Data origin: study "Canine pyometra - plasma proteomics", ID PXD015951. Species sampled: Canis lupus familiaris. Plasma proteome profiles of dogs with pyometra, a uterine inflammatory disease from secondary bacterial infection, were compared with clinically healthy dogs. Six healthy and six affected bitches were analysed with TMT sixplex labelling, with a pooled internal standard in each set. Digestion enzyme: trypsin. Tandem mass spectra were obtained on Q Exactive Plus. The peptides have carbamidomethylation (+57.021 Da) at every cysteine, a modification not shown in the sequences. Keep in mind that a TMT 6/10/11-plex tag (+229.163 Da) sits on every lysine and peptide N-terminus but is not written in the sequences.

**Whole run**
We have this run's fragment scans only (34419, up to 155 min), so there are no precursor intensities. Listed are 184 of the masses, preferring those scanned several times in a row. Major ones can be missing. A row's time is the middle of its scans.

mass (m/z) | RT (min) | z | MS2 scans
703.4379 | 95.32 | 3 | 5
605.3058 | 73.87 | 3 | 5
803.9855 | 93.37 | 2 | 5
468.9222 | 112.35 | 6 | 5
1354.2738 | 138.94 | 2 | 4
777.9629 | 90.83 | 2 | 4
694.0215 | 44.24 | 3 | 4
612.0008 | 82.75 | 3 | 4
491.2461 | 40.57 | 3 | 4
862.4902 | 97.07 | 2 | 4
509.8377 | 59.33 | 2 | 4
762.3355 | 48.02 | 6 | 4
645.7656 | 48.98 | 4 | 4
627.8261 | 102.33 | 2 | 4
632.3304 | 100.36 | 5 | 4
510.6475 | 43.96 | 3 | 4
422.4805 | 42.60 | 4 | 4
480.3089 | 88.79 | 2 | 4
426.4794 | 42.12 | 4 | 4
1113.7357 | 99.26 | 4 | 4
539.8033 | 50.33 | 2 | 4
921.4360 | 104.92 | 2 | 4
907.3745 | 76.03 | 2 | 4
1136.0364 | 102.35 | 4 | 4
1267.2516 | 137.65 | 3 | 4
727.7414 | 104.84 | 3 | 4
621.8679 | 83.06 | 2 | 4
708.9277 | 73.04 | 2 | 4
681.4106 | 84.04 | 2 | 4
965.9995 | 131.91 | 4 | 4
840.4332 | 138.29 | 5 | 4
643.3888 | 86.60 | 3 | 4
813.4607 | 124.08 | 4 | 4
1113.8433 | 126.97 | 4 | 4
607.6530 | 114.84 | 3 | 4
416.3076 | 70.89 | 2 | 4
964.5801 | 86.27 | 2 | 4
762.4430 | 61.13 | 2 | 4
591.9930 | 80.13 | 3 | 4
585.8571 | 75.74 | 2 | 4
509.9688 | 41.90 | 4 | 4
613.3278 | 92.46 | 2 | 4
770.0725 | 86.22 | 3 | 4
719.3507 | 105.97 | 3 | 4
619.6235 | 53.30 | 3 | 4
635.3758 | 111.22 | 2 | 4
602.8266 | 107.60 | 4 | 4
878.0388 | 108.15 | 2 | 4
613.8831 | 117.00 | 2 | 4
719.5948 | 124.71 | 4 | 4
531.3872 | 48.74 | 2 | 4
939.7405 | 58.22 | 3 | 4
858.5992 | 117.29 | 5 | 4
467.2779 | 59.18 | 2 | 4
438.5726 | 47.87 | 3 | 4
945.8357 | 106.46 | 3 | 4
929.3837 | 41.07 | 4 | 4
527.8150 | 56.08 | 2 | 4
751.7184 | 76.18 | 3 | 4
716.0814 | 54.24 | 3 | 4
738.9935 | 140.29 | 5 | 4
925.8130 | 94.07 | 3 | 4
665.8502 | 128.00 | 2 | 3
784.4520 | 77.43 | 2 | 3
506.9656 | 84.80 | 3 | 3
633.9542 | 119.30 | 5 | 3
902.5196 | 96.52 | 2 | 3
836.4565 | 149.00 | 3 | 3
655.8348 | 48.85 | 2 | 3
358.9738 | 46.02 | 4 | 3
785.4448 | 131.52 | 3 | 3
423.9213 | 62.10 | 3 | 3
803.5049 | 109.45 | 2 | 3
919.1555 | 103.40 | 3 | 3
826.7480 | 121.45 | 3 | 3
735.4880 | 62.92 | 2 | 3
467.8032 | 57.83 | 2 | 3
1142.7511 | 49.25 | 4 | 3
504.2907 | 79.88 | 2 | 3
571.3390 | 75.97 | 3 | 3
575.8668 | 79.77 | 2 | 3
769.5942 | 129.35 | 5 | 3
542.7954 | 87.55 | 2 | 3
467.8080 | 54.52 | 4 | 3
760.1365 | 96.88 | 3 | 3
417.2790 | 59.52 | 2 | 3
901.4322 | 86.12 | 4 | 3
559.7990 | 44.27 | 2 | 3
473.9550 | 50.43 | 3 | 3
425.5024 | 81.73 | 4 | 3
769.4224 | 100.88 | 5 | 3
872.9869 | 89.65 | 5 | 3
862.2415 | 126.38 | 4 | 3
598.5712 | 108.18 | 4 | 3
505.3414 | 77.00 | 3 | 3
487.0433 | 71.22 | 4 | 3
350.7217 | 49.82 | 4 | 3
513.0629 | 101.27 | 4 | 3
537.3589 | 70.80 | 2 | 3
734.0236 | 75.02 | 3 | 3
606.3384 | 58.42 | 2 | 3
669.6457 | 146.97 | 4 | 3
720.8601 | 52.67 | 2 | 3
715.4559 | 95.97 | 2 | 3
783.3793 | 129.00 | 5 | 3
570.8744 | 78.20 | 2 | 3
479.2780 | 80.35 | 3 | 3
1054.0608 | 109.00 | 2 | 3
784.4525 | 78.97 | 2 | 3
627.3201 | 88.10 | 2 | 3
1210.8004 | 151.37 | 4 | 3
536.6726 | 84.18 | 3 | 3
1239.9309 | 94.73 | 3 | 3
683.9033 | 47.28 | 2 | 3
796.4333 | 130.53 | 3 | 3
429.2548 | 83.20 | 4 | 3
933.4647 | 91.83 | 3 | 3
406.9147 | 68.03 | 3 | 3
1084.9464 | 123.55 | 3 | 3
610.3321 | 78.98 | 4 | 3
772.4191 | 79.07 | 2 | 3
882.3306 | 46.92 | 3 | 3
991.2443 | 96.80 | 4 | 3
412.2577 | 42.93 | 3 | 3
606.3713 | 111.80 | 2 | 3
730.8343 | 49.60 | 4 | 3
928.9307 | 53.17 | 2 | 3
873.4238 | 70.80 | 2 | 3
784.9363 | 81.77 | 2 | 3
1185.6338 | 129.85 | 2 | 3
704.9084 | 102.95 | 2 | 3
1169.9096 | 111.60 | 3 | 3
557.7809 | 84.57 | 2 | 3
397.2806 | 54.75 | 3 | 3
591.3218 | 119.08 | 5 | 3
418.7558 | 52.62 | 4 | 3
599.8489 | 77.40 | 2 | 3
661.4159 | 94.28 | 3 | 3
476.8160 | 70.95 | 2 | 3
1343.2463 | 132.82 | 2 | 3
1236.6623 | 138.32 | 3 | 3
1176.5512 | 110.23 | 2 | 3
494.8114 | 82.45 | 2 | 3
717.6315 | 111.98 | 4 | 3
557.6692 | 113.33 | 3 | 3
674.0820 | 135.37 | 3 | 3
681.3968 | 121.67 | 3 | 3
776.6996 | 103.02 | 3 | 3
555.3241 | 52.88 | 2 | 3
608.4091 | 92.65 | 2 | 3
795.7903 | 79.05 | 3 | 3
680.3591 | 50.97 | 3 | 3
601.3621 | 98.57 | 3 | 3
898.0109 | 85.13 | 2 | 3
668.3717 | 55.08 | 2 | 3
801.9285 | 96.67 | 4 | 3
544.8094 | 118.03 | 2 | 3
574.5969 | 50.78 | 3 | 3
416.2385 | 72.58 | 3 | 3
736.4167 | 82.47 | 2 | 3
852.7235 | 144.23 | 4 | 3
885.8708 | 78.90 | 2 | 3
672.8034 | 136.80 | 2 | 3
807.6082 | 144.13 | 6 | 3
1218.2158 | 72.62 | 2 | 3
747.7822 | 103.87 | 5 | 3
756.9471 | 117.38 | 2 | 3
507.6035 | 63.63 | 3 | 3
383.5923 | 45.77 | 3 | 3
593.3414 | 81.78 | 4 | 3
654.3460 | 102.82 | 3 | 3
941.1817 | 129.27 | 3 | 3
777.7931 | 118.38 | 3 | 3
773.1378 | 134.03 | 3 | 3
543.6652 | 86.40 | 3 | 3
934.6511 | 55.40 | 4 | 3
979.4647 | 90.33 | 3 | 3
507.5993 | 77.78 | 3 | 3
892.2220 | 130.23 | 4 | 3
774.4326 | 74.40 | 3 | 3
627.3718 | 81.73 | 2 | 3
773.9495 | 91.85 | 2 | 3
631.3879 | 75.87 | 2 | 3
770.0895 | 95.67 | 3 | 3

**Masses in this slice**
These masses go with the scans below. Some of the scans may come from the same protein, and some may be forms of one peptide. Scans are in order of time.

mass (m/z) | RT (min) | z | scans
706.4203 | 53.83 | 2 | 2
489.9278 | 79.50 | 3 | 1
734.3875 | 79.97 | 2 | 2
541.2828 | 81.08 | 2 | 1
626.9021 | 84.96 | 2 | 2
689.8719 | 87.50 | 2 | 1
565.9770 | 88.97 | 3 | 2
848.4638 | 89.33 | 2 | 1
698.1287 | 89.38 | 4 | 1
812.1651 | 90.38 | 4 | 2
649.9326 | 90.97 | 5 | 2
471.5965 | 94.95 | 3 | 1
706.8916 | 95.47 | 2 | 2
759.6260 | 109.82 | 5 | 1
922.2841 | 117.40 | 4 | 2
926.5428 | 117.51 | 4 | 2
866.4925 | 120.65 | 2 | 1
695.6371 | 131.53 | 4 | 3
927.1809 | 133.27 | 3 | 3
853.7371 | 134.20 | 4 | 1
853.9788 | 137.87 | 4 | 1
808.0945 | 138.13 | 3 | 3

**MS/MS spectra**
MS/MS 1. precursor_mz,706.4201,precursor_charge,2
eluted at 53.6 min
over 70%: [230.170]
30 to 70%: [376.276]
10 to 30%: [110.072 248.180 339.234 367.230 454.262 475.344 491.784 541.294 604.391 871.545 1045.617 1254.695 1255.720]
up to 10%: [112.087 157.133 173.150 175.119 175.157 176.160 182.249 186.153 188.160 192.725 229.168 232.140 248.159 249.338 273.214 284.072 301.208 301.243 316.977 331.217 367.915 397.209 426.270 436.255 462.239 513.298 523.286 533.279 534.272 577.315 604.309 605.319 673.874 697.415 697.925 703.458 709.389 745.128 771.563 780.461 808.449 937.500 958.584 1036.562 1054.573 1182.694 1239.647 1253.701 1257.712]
Assignments: imm H at 110.072, cleaved tag at 230.170, a1+ at 339.234, b1+ at 367.230, y1+ at 376.276, internal PAVE at 397.209, a2+ at 426.270, b2-H2O+ at 436.255, b2+ at 454.262, y2+ at 475.344, a3+ at 513.298, b3-H2O+ at 523.286, b3+ at 541.294, y3+ at 604.391, parent-H2O++ at 697.415, y4+ at 703.458, b5+ at 709.389, a6+ at 780.461, b6+ at 808.449, y6+ at 871.545, b7+ at 937.500, y7+ at 958.584, b8+ at 1036.562, y8+ at 1045.617
Possible peptides: {"HSSPAVEVK": 0.99}
Protein: Pregnancy zone protein-like (LOC611458, A0A8C0NZB9)

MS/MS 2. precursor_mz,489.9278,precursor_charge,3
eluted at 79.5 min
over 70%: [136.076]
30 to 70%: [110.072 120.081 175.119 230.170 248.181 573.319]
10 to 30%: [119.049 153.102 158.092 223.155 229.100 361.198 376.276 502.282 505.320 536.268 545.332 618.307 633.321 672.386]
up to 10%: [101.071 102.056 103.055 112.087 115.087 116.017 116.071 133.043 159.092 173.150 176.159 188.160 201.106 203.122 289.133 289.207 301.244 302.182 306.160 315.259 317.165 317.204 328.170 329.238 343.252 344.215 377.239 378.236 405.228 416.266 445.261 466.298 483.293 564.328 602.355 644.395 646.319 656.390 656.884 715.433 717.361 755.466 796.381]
Assignments: imm R-NH3 at 112.087, imm Y at 136.076, y1-NH3+ at 158.092, y1+ at 175.119, cleaved tag at 230.170, y2-NH3+ at 289.133, y2+ at 306.160, y5++ at 317.165, internal PMV at 328.170, y3+ at 405.228, b3+ at 445.261, b4+ at 502.282, y4+ at 536.268, b5+ at 573.319, y5+ at 633.321, a6+ at 644.395, b6+ at 672.386, y6+ at 796.381
Possible peptides: {"GSAGAVYPMVMR": 0.99}
Protein: Pregnancy zone protein-like (LOC611458, A0A8C0NZB9)

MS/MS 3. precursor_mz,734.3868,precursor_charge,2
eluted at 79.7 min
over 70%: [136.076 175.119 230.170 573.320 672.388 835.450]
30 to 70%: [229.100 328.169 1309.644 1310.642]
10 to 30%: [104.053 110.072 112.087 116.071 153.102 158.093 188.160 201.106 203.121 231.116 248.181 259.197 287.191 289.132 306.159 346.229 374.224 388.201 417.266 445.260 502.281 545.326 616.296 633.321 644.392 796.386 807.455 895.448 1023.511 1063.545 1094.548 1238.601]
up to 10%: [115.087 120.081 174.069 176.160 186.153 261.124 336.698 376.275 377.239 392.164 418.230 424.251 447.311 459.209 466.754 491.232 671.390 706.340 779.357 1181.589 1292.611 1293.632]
The same neutral mass as scan 2, in a different charge state and at about the same time. Shared peaks include scan 2's b3+, b4+, b5+, b6+, y1+, y2+, y5+ and y6+.
Assignments: imm M at 104.053, imm R-NH3 at 112.087, imm Y at 136.076, y1-NH3+ at 158.093, y1+ at 175.119, internal PM-CO at 201.106, internal MV-CO at 203.121, internal PM at 229.100, cleaved tag at 230.170, internal MV at 231.116, a1+ at 259.197, internal YP at 261.124, b1+ at 287.191, y2-NH3+ at 289.132, y2+ at 306.159, internal PMV at 328.169, a2+ at 346.229, b2+ at 374.224, y3-NH3+ at 388.201, internal YPM at 392.164, a3+ at 417.266, b3+ at 445.260, internal PMVM at 459.209, internal VYPM at 491.232, b4+ at 502.281, a5+ at 545.326, b5+ at 573.320, y5-NH3+ at 616.296, y5+ at 633.321, a6+ at 644.392, b6+ at 672.388, y6-NH3+ at 779.357, y6+ at 796.386, a7+ at 807.455, b7+ at 835.450, y7+ at 895.448, y9+ at 1023.511, b9+ at 1063.545, y10+ at 1094.548, y11+ at 1181.589
Possible peptides: {"GSAGAVYPMVMR": 0.99}
Protein: Pregnancy zone protein-like (LOC611458, A0A8C0NZB9)

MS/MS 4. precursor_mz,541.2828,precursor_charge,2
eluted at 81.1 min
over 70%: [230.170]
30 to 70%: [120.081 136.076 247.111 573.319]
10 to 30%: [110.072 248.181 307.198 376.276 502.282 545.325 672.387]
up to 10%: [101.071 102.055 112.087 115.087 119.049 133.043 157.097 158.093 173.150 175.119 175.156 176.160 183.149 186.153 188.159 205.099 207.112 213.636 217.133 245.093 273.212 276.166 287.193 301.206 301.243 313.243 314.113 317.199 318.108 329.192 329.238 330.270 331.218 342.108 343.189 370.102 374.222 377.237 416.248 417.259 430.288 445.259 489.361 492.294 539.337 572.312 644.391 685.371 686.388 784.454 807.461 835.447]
Relative to scan 3, this peptide measures about 386.21 Da lighter. Shared peaks include that scan's b1+, b2+, b3+, b4+, b5+, b6+ and b7+. Moved by the same mass: scan 3's y5+ to 247.111 (y2+ here).
Assignments: imm Y at 136.076, cleaved tag at 230.170, y2+ at 247.111, b1+ at 287.193, b2+ at 374.222, b3+ at 445.259, b4+ at 502.282, a5+ at 545.325, b5+ at 573.319, a6+ at 644.391, b6+ at 672.387, a7+ at 807.461, b7+ at 835.447
Possible peptides: {"GSAGAVYPM": 0.99}
Protein: Pregnancy zone protein-like (LOC611458, A0A8C0NZB9)

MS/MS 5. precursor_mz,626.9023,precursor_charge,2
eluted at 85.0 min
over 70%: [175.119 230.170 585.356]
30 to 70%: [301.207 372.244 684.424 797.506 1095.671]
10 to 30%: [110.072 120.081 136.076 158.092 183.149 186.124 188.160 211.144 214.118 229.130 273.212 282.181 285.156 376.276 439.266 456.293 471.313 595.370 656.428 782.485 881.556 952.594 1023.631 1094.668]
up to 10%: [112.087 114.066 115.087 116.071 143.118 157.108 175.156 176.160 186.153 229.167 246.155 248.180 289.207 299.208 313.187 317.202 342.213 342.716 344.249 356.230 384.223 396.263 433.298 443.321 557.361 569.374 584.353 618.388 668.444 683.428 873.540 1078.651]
Assignments: imm R-NH3 at 112.087, y1-H2O+ at 157.108, y1-NH3+ at 158.092, y1+ at 175.119, internal LP-CO at 183.149, internal VN-CO at 186.124, internal LP at 211.144, internal VN at 214.118, y2-NH3+ at 229.130, cleaved tag at 230.170, y2+ at 246.155, a1+ at 273.212, internal PLA at 282.181, internal AVN at 285.156, b1+ at 301.207, internal VNV at 313.187, y3-NH3+ at 342.213, a2+ at 344.249, b2+ at 372.244, internal AVNV at 384.223, y4-NH3+ at 439.266, a3+ at 443.321, y4+ at 456.293, b3+ at 471.313, a4+ at 557.361, y5+ at 569.374, b4+ at 585.356, parent-NH3++ at 618.388, a5+ at 656.428, y6+ at 668.444, b5+ at 684.424, y7+ at 782.485, b6+ at 797.506, y8+ at 881.556, y9+ at 952.594
Possible peptides: {"AAVNVLPLAR": 0.99}
Protein: Pregnancy zone protein-like (LOC611458, A0A8C0NZB9)

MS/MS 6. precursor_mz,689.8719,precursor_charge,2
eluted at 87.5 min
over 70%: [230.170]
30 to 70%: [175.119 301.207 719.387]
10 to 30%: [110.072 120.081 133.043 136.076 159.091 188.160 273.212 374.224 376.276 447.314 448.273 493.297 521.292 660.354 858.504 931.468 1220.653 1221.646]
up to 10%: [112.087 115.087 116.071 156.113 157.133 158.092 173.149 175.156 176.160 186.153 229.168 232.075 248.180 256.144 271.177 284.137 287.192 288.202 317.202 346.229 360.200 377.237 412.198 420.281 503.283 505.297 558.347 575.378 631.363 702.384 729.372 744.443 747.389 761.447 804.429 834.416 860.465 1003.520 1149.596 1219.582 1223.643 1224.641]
Assignments: imm R-NH3 at 112.087, imm F at 120.081, imm C(cam) at 133.043, y1-NH3+ at 158.092, y1+ at 175.119, cleaved tag at 230.170, y2-NH3+ at 271.177, a1+ at 273.212, y2+ at 288.202, b1+ at 301.207, y6++ at 360.200, a2+ at 420.281, b2+ at 448.273, b4+ at 660.354, y6+ at 719.387, b5-H2O+ at 729.372, b5+ at 747.389, y7+ at 834.416, b6+ at 860.465, y8+ at 931.468
Possible peptides: {"AFPN(deam)SLCALR": 0.99}
Protein: Pregnancy zone protein-like (LOC611458, A0A8C0NZB9)

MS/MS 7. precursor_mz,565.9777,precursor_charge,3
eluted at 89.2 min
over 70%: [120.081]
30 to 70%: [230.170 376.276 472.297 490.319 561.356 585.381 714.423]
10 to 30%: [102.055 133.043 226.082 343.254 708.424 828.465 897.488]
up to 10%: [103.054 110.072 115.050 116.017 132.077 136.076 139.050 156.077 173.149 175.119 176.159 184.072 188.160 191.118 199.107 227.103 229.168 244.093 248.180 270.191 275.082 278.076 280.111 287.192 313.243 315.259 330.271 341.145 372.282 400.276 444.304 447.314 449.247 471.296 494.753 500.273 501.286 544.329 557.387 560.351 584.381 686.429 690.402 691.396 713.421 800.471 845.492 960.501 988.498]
Assignments: imm E at 102.055, imm F at 120.081, imm C(cam) at 133.043, internal EN-H2O at 226.082, cleaved tag at 230.170, internal EN at 244.093, internal NC at 275.082, a1+ at 315.259, b1+ at 343.254, y1+ at 376.276, a2+ at 444.304, b2+ at 472.297, y2+ at 490.319, y3-NH3+ at 544.329, a3+ at 557.387, y3+ at 561.356, b3+ at 585.381, a4+ at 686.429, y4-NH3+ at 691.396, y4+ at 708.424, b4+ at 714.423, a5+ at 800.471, b5+ at 828.465, a6+ at 960.501, b6+ at 988.498
Possible peptides: {"LEIENCFANK": 0.99}
Protein: Pregnancy zone protein-like (LOC611458, A0A8C0NZB9)

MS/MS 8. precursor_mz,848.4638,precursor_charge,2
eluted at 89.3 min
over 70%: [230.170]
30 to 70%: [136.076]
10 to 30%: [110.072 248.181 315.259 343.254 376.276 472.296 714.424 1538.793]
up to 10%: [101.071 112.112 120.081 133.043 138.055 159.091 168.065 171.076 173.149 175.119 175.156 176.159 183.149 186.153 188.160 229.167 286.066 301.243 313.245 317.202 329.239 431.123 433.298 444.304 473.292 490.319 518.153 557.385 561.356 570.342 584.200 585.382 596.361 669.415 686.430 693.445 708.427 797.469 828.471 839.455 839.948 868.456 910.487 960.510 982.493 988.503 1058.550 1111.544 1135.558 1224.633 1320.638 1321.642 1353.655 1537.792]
The same neutral mass as scan 7, in a different charge state and at about the same time. Shared peaks include scan 7's b3+, b4+, b5+, b6+, y1+, y2+, y3+ and y4+.
Assignments: imm F at 120.081, imm C(cam) at 133.043, cleaved tag at 230.170, a1+ at 315.259, b1+ at 343.254, y1+ at 376.276, a2+ at 444.304, b2+ at 472.296, y2-NH3+ at 473.292, y2+ at 490.319, a3+ at 557.385, y3+ at 561.356, b3+ at 585.382, a4+ at 686.430, y4+ at 708.427, b4+ at 714.424, b5+ at 828.471, parent-H2O++ at 839.455, parent-NH3++ at 839.948, y5+ at 868.456, y6+ at 982.493, b6+ at 988.503, y7+ at 1111.544, b7+ at 1135.558, y8+ at 1224.633, b9+ at 1320.638, b9+ iso1 at 1321.642, y9+ at 1353.655
Possible peptides: {"LEIENCFANK": 0.99}
Protein: Pregnancy zone protein-like (LOC611458, A0A8C0NZB9)

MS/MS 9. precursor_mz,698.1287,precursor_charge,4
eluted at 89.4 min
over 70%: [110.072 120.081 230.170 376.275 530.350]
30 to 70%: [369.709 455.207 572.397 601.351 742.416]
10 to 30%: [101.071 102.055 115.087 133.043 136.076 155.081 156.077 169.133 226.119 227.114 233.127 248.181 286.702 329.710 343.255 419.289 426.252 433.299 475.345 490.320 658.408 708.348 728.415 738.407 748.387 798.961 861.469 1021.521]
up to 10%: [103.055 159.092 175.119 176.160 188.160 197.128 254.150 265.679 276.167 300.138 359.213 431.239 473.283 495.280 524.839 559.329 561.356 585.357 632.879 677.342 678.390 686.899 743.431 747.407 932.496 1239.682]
Assignments: imm Q at 101.071, imm H at 110.072, imm F at 120.081, imm C(cam) at 133.043, imm Y at 136.076, y1+ at 156.077, y2+ at 227.114, cleaved tag at 230.170, internal PGV at 254.150, internal PMA at 300.138, b1+ at 343.255, b3++ at 419.289, y4+ at 455.207, b8+++ at 495.280, b5++ at 524.839, b7++ at 678.390, y7+ at 708.348, b8++ at 742.416, b9++ at 798.961
Possible peptides: {"IHKPNFCQLPQPYPGVPMAH": 0.99}
Protein: Pregnancy zone protein-like (LOC611458, A0A8C0NZB9)

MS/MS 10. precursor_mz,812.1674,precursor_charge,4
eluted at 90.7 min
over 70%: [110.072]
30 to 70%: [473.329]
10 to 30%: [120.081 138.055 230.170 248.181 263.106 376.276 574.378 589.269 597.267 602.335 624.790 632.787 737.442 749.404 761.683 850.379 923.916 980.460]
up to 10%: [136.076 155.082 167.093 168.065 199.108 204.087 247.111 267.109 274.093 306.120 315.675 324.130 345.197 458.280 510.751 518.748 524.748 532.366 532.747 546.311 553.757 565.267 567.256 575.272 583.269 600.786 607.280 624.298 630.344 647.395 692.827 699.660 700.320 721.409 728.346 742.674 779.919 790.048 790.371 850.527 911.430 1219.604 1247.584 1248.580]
Assignments: imm H at 110.072, imm F at 120.081, imm Y at 136.076, internal TP at 199.108, cleaved tag at 230.170, internal HE at 267.109, internal HEG-H2O at 306.120, b3++ at 315.675, internal HEG at 324.130, y1+ at 376.276, y2+ at 473.329, b12+++ at 567.256, y3+ at 574.378, b8++ at 624.298, b3+ at 630.344, b9++ at 692.827, b15+++ at 699.660, b10++ at 728.346, y4+ at 737.442, b16+++ at 742.674, b17+++ at 761.683, b12++ at 850.379, y5+ at 850.527, b13++ at 923.916, b14++ at 980.460, b8+ at 1247.584, b8+ iso1 at 1248.580
Possible peptides: {"REDSEQCIHAEDFIHEGIIYTPK": 0.99}
Protein: Pregnancy zone protein-like (LOC611458, A0A8C0NZB9)

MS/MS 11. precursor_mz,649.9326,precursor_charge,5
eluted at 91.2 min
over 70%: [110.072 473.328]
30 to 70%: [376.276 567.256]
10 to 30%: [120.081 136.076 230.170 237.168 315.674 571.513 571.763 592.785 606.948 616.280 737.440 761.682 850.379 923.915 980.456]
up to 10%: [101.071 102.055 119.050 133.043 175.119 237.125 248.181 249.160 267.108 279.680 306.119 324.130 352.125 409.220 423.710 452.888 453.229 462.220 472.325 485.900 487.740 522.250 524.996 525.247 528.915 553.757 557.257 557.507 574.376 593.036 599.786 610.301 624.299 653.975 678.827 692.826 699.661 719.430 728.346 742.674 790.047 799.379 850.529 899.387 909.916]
The same neutral mass as scan 10, in a different charge state. The peaks in common include that scan's b15+++, b16+++, b17+++, y1+, y2+, y3+, y4+ and y5+.
Assignments: imm Q at 101.071, imm E at 102.055, imm H at 110.072, imm F at 120.081, imm C(cam) at 133.043, imm Y at 136.076, cleaved tag at 230.170, y2++ at 237.168, internal HE at 267.108, internal HEG-H2O at 306.119, b3++ at 315.674, internal HEG at 324.130, y1+ at 376.276, b5++ at 423.710, b9+++ at 462.220, y2+ at 473.328, b10+++ at 485.900, b6++ at 487.740, b11+++ at 528.915, b12+++ at 567.256, y3+ at 574.376, b13+++ at 616.280, b8++ at 624.299, b14+++ at 653.975, b9++ at 692.826, b15+++ at 699.661, y4-H2O+ at 719.430, b10++ at 728.346, y4+ at 737.440, b16+++ at 742.674, b17+++ at 761.682, b18+++ at 799.379, b12++ at 850.379, y5+ at 850.529, b13++ at 923.915, b14++ at 980.456
Possible peptides: {"REDSEQCIHAEDFIHEGIIYTPK": 0.99}
Protein: Pregnancy zone protein-like (LOC611458, A0A8C0NZB9)

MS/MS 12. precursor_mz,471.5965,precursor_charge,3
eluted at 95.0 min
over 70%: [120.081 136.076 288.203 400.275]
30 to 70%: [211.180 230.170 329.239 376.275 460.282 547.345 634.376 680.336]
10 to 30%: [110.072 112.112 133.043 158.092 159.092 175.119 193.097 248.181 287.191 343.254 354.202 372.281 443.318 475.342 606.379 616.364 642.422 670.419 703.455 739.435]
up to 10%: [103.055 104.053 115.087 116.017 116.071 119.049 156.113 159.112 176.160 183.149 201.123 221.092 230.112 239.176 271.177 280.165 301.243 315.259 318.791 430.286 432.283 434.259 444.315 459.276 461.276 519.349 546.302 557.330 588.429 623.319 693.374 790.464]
Assignments: imm F at 120.081, imm Y at 136.076, y1-NH3+ at 158.092, y1+ at 175.119, internal GY-CO at 193.097, internal GY at 221.092, cleaved tag at 230.170, y2-NH3+ at 271.177, b1+ at 287.191, y2+ at 288.203, a2+ at 372.281, b2+ at 400.275, a3+ at 519.349, b3+ at 547.345, a4+ at 606.379, b4-H2O+ at 616.364, y5+ at 623.319, b4+ at 634.376, y6+ at 680.336, b6+ at 790.464
Possible peptides: {"GIFSVGYGDLR": 0.99}
Protein: Pregnancy zone protein-like (LOC611458, A0A8C0NZB9)

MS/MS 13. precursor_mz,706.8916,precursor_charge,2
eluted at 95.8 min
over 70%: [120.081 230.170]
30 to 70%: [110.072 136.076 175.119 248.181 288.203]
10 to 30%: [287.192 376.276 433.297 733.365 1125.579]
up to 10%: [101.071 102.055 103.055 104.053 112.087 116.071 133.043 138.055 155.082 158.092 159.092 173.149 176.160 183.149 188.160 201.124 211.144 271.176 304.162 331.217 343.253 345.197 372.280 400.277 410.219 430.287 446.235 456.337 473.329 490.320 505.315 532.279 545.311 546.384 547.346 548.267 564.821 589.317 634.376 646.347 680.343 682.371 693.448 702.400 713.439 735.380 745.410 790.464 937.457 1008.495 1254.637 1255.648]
Same neutral mass as scan 12, in a different charge state. The peaks in common include that scan's b1+, b2+, b3+, b4+, b6+, y1+, y2+ and y6+.
Assignments: imm R-NH3 at 112.087, imm F at 120.081, imm Y at 136.076, y1-NH3+ at 158.092, y1+ at 175.119, cleaved tag at 230.170, y2-NH3+ at 271.176, b1+ at 287.192, y2+ at 288.203, a2+ at 372.280, b2+ at 400.277, b3+ at 547.346, b4+ at 634.376, y6+ at 680.343, b6+ at 790.464, b9+ at 1125.579
Possible peptides: {"GIFSVGYGDLR": 0.99}
Protein: Pregnancy zone protein-like (LOC611458, A0A8C0NZB9)

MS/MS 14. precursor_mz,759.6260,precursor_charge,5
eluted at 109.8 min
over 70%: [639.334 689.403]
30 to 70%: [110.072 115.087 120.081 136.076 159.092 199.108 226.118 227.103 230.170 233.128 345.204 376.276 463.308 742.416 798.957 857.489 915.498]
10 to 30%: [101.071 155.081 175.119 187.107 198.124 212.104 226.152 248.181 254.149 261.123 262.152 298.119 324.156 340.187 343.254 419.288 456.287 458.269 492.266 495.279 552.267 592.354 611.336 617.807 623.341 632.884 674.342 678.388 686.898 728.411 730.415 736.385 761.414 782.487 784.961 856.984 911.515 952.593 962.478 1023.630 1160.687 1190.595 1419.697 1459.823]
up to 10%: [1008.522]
Against scan 9, this peptide measures about 1004.61 Da heavier. Shared peaks include scan 9's b1+, b3++, b7++, b8++, b8+++ and b9++. Shifted by that mass: that scan's y1+ to 1160.687 (y11+ here), y4+ to 1459.823 (y14+ here).
Assignments: imm Q at 101.071, imm H at 110.072, imm F at 120.081, imm Y at 136.076, y1+ at 175.119, cleaved tag at 230.170, internal PGV at 254.149, b1+ at 343.254, b3++ at 419.288, b8+++ at 495.279, b7++ at 678.388, y14++ at 730.415, b8++ at 742.416, y7+ at 782.487, b9++ at 798.957, y17++ at 856.984, y17++ iso1 at 857.489, b11++ at 911.515, y9+ at 952.593, y10+ at 1023.630, y11+ at 1160.687, y14+ at 1459.823
Possible peptides: {"IHKPNFCQLPQPYPGVPMAHAAVNVLPLAR": 0.90}
Protein: Pregnancy zone protein-like (LOC611458, A0A8C0NZB9)

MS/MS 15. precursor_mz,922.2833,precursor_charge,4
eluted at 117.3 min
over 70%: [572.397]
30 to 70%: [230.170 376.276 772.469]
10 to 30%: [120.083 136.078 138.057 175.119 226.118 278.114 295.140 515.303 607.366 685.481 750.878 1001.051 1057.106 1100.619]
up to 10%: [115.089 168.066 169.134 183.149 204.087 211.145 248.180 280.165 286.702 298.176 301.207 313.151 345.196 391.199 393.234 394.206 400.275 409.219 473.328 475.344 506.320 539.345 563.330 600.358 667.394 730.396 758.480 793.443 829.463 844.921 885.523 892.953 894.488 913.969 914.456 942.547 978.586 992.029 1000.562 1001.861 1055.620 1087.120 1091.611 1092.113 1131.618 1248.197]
Assignments: imm Y at 136.078, internal LP-CO at 183.149, internal LP at 211.145, internal PQ at 226.118, cleaved tag at 230.170, internal YN at 278.114, internal LSP-H2O at 280.165, y3++ at 286.702, internal SPQ-H2O at 295.140, internal LSP at 298.176, b1+ at 301.207, internal SPQ at 313.151, y1+ at 376.276, internal YNL at 391.199, b2+ at 400.275, y2+ at 475.344, b3+ at 515.303, y3+ at 572.397, y4+ at 685.481, b5+ at 730.396, b10++ at 772.469, b6+ at 829.463, b12++ at 885.523, b7+ at 942.547, b14++ at 1000.562, b15++ at 1057.106, b16-H2O++ at 1091.611, b16-NH3++ at 1092.113, b16++ at 1100.619
Possible peptides: {"AVDQSVLLMKPETELSPQSVYNLLPVK": 0.99}
Protein: Pregnancy zone protein-like (LOC611458, A0A8C0NZB9)

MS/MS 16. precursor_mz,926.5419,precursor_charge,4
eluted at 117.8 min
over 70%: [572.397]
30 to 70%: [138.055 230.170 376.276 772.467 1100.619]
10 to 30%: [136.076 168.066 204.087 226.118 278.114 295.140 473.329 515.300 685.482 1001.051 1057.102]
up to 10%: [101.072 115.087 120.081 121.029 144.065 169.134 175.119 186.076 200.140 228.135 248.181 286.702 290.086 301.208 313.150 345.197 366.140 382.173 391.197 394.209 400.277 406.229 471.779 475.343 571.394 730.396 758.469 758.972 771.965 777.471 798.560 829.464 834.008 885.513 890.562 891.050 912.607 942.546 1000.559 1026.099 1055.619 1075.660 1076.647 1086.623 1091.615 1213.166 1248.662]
Assignments: imm Q at 101.072, imm Y at 136.076, internal NL-CO at 200.140, internal NL at 228.135, cleaved tag at 230.170, internal YN at 278.114, y3++ at 286.702, b1+ at 301.208, y1+ at 376.276, internal YNL at 391.197, b2+ at 400.277, y2+ at 475.343, b3+ at 515.300, y3+ at 572.397, y4+ at 685.482, b5+ at 730.396, b10++ at 772.467, y5+ at 798.560, b6+ at 829.464, b12++ at 885.513, y6+ at 912.607, b7+ at 942.546, b14++ at 1000.559, b8+ at 1055.619, b15++ at 1057.102, y7+ at 1075.660, b16-H2O++ at 1091.615, b16++ at 1100.619
Possible peptides: {"AVDQSVLLMKPETELSP(ox)QSVYNLLPVK with an M+1 precursor": 0.90}
Protein: Pregnancy zone protein-like (LOC611458, A0A8C0NZB9)

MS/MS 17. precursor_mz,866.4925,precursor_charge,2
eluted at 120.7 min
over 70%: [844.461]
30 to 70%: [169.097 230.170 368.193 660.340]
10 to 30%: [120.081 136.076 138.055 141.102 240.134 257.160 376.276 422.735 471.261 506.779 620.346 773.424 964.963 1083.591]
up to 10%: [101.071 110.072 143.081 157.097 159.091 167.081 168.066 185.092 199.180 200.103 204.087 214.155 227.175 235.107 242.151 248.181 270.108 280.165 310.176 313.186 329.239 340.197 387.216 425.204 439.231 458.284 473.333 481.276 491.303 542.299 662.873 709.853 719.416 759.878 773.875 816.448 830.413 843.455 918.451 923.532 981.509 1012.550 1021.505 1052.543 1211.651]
Assignments: imm Q at 101.071, imm Y at 136.076, cleaved tag at 230.170, internal APA at 240.134, internal AQL at 313.186, b1+ at 329.239, internal PAAQ at 368.193, b2+ at 458.284, internal PAAQL at 481.276, b4+ at 660.340, b5+ at 773.424, b6+ at 844.461, b8+ at 1012.550, b9+ at 1083.591, b10+ at 1211.651
Possible peptides: {"VESDIAPAAQLLIY": 0.99}
Protein: Pregnancy zone protein-like (LOC611458, A0A8C0NZB9)

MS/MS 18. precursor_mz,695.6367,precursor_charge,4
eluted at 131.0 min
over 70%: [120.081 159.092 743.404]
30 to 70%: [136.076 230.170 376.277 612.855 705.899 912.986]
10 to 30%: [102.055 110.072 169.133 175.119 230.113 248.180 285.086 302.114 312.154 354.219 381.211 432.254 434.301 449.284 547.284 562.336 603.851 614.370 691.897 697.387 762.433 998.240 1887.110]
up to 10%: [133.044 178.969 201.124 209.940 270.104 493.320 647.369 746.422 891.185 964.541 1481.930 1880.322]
Assignments: imm E at 102.055, imm F at 120.081, imm Y at 136.076, imm W at 159.092, y1+ at 175.119, internal LS at 201.124, cleaved tag at 230.170, internal WD at 302.114, internal PVD at 312.154, y4+ at 432.254, b3++ at 449.284, y5+ at 547.284, b5++ at 562.336, b6-H2O++ at 603.851, b6++ at 612.855, b7-NH3++ at 697.387, b7++ at 705.899, y7+ at 743.404, b8++ at 762.433, b10++ at 912.986
Possible peptides: {"KYFPETWIWDLVPVDLSGR": 0.99}
Protein: Pregnancy zone protein-like (LOC611458, A0A8C0NZB9)

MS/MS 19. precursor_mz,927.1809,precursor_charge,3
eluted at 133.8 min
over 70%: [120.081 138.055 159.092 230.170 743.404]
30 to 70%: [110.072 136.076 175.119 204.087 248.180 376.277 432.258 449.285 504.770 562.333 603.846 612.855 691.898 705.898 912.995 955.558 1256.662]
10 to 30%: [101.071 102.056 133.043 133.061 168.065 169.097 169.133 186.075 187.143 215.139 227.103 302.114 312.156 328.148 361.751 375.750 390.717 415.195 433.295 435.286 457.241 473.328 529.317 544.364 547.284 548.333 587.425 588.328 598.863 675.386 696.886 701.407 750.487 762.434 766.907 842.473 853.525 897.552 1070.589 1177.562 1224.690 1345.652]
The same neutral mass as scan 18, in a different charge state, but 3 min later. Shared peaks include that scan's b6++, b7++, b8++, b10++, y1+, y4+, y5+ and y7+.
Assignments: imm E at 102.056, imm F at 120.081, imm Y at 136.076, imm W at 159.092, y1+ at 175.119, internal PE at 227.103, cleaved tag at 230.170, internal WD at 302.114, internal PVD at 312.156, internal PET at 328.148, b2++ at 375.750, internal IWD at 415.195, y4+ at 432.258, b3++ at 449.285, y5+ at 547.284, b5++ at 562.333, b1+ at 587.425, b6-H2O++ at 603.846, b6++ at 612.855, b7-H2O++ at 696.886, b7++ at 705.898, y7+ at 743.404, b2+ at 750.487, b8++ at 762.434, y8+ at 842.473, b3+ at 897.552, b10++ at 912.995, y9+ at 955.558, y10+ at 1070.589, b6+ at 1224.690, y11+ at 1256.662
Possible peptides: {"KYFPETWIWDLVPVDLSGR": 0.99}
Protein: Pregnancy zone protein-like (LOC611458, A0A8C0NZB9)

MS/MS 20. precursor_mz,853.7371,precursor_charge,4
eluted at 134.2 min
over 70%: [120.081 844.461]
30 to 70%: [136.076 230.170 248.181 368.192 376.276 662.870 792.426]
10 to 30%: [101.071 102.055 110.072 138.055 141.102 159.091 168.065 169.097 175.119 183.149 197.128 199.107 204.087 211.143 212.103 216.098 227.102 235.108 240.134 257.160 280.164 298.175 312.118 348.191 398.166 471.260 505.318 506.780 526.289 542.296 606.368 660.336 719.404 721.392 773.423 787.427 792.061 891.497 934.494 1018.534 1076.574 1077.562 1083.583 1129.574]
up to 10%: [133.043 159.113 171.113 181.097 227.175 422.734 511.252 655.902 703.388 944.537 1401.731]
Compared with scan 17, the neutral mass is about 1679.95 Da heavier. Recurring here: that scan's b4+, b5+, b6+ and b9+.
Assignments: imm Q at 101.071, imm E at 102.055, imm Y at 136.076, cleaved tag at 230.170, internal APA at 240.134, internal IYA at 348.191, internal PAAQ at 368.192, y1+ at 376.276, internal PNGE at 398.166, y2+ at 505.318, internal PNGEI at 511.252, y3+ at 606.368, b4+ at 660.336, y4-H2O+ at 703.388, y4+ at 721.392, b5+ at 773.423, y5+ at 792.426, b6+ at 844.461, y6+ at 891.497, b9+ at 1083.583, y11+ at 1401.731
Possible peptides: {"VESDIAPAAQLLIYAILPNGEIVADTEK": 0.90}
Protein: Pregnancy zone protein-like (LOC611458, A0A8C0NZB9)

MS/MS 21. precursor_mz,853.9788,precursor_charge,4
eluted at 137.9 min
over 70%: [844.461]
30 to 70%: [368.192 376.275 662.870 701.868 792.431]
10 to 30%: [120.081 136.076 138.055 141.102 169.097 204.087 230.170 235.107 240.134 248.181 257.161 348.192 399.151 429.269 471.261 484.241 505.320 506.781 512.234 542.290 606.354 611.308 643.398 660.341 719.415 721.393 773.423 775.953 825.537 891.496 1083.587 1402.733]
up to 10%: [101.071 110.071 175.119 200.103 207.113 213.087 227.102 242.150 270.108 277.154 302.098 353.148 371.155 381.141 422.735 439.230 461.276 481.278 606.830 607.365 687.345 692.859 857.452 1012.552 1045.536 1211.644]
Compared with scan 20, the neutral mass is about 0.97 Da heavier. Recurring here: scan 20's b5+, b6+, b9+, y1+, y2+, y4+, y5+ and y6+.
Assignments: imm Q at 101.071, imm Y at 136.076, cleaved tag at 230.170, internal APA at 240.134, internal PN(deam)G at 270.108, internal N(deam)GE at 302.098, internal IYA at 348.192, internal PAAQ at 368.192, y1+ at 376.275, internal PN(deam)GE at 399.151, internal LIYA at 461.276, internal PAAQL at 481.278, y2+ at 505.320, internal PN(deam)GEI at 512.234, internal PN(deam)GEIV at 611.308, b4+ at 660.341, y11-H2O++ at 692.859, y11++ at 701.868, y4+ at 721.393, b5+ at 773.423, y5+ at 792.431, b6+ at 844.461, y6+ at 891.496, b8+ at 1012.552, b9+ at 1083.587, b10+ at 1211.644, y11+ at 1402.733
Possible peptides: {"VESDIAPAAQLLIYAILPN(deam)GEIVADTEK": 0.85}
Protein: Pregnancy zone protein-like (LOC611458, A0A8C0NZB9)

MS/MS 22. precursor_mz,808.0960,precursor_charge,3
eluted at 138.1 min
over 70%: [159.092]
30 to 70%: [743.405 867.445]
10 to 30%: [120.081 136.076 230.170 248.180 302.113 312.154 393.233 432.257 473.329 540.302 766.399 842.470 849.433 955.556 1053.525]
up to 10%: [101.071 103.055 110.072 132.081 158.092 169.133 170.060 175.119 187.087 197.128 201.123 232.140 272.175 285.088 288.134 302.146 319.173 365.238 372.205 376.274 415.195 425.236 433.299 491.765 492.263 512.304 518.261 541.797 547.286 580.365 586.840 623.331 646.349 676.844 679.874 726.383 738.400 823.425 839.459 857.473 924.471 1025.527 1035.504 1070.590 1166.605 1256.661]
Against scan 18, the neutral mass is about 357.25 Da lighter. Recurring here: that scan's y1+, y4+, y5+ and y7+.
Assignments: imm F at 120.081, imm Y at 136.076, y1-NH3+ at 158.092, imm W at 159.092, internal VP-CO at 169.133, y1+ at 175.119, internal VP at 197.128, internal LS at 201.123, cleaved tag at 230.170, y2+ at 232.140, internal TW at 288.134, internal WD at 302.113, y3-NH3+ at 302.146, internal PVD at 312.154, y3+ at 319.173, a1+ at 365.238, y7++ at 372.205, b1+ at 393.233, internal IWD at 415.195, internal DLVP at 425.236, y4+ at 432.257, a2+ at 512.304, b2+ at 540.302, y5+ at 547.286, y6+ at 646.349, y7-NH3+ at 726.383, a4+ at 738.400, y7+ at 743.405, b4+ at 766.399, y8+ at 842.470, b5-H2O+ at 849.433, b5+ at 867.445, y9+ at 955.556, a6+ at 1025.527, b6-H2O+ at 1035.504, b6+ at 1053.525, y10+ at 1070.590, b7+ at 1166.605, y11+ at 1256.661
Possible peptides: {"YFPETWIWDLVPVDLSGR": 0.99}
Protein: Pregnancy zone protein-like (LOC611458, A0A8C0NZB9)

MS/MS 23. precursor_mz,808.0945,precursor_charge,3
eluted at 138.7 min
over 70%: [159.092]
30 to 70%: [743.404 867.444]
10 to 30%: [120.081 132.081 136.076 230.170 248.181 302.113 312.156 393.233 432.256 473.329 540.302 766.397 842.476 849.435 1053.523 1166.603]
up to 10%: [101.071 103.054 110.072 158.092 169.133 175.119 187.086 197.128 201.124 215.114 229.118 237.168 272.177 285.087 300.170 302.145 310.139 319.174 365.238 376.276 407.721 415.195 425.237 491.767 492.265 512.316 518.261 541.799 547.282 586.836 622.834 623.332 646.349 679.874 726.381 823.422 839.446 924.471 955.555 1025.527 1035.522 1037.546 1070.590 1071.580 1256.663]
Same precursor as scan 22. The peaks in common include that scan's y4+, y5+, y6+, y7+, y8+, y9+, y10+ and y11+.
Assignments: imm F at 120.081, imm Y at 136.076, y1-NH3+ at 158.092, imm W at 159.092, internal VP-CO at 169.133, y1+ at 175.119, internal VP at 197.128, internal LS at 201.124, y2-NH3+ at 215.114, internal DL at 229.118, cleaved tag at 230.170, internal WI-CO at 272.177, internal WI at 300.170, internal WD at 302.113, y3-NH3+ at 302.145, internal PVD at 312.156, y3+ at 319.174, a1+ at 365.238, b1+ at 393.233, internal IWD at 415.195, internal DLVP at 425.237, y4+ at 432.256, b2+ at 540.302, y5+ at 547.282, y6+ at 646.349, y7-NH3+ at 726.381, y7+ at 743.404, b4+ at 766.397, a5+ at 839.446, y8+ at 842.476, b5-H2O+ at 849.435, b5+ at 867.444, y9+ at 955.555, a6+ at 1025.527, b6-H2O+ at 1035.522, b6+ at 1053.523, y10+ at 1070.590, b7+ at 1166.603, y11+ at 1256.663
Possible peptides: {"YFPETWIWDLVPVDLSGR": 0.99}
Protein: Pregnancy zone protein-like (LOC611458, A0A8C0NZB9)

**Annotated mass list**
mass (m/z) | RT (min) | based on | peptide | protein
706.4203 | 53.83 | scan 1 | HSSPAVEVK | Pregnancy zone protein-like (A0A8C0NZB9)
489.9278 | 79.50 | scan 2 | GSAGAVYPMVMR | Pregnancy zone protein-like (A0A8C0NZB9)
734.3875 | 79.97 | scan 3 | GSAGAVYPMVMR | Pregnancy zone protein-like (A0A8C0NZB9)
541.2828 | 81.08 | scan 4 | GSAGAVYPM | Pregnancy zone protein-like (A0A8C0NZB9)
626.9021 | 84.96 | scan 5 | AAVNVLPLAR | Pregnancy zone protein-like (A0A8C0NZB9)
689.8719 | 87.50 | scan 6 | AFPN(deam)SLCALR | Pregnancy zone protein-like (A0A8C0NZB9)
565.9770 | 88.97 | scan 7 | LEIENCFANK | Pregnancy zone protein-like (A0A8C0NZB9)
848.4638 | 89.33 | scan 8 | LEIENCFANK | Pregnancy zone protein-like (A0A8C0NZB9)
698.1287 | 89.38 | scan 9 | IHKPNFCQLPQPYPGVPMAH | Pregnancy zone protein-like (A0A8C0NZB9)
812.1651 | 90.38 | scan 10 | REDSEQCIHAEDFIHEGIIYTPK | Pregnancy zone protein-like (A0A8C0NZB9)
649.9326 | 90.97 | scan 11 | REDSEQCIHAEDFIHEGIIYTPK | Pregnancy zone protein-like (A0A8C0NZB9)
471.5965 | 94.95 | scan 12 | GIFSVGYGDLR | Pregnancy zone protein-like (A0A8C0NZB9)
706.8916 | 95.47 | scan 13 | GIFSVGYGDLR | Pregnancy zone protein-like (A0A8C0NZB9)
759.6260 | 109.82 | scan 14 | IHKPNFCQLPQPYPGVPMAHAAVNVLPLAR | Pregnancy zone protein-like (A0A8C0NZB9)
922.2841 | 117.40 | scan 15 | AVDQSVLLMKPETELSPQSVYNLLPVK | Pregnancy zone protein-like (A0A8C0NZB9)
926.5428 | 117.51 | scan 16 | AVDQSVLLMKPETELSP(ox)QSVYNLLPVK with an M+1 precursor | Pregnancy zone protein-like (A0A8C0NZB9)
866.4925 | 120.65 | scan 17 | VESDIAPAAQLLIY | Pregnancy zone protein-like (A0A8C0NZB9)
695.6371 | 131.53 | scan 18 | KYFPETWIWDLVPVDLSGR | Pregnancy zone protein-like (A0A8C0NZB9)
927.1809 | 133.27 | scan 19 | KYFPETWIWDLVPVDLSGR | Pregnancy zone protein-like (A0A8C0NZB9)
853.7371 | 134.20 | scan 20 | VESDIAPAAQLLIYAILPNGEIVADTEK | Pregnancy zone protein-like (A0A8C0NZB9)
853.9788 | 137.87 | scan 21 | VESDIAPAAQLLIYAILPN(deam)GEIVADTEK | Pregnancy zone protein-like (A0A8C0NZB9)
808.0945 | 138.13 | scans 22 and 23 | YFPETWIWDLVPVDLSGR | Pregnancy zone protein-like (A0A8C0NZB9)

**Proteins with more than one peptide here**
- Scans 1, 2, 3, 4, 5, 6, 7, 8, 9, 10, 11, 12, 13, 14, 15, 16, 17, 18, 19, 20, 21, 22 and 23: 15 peptides of Pregnancy zone protein-like (LOC611458, A0A8C0NZB9). These scans cover residues 527-564, 586-656, 681-731 and 736-754 of its 1478 residues.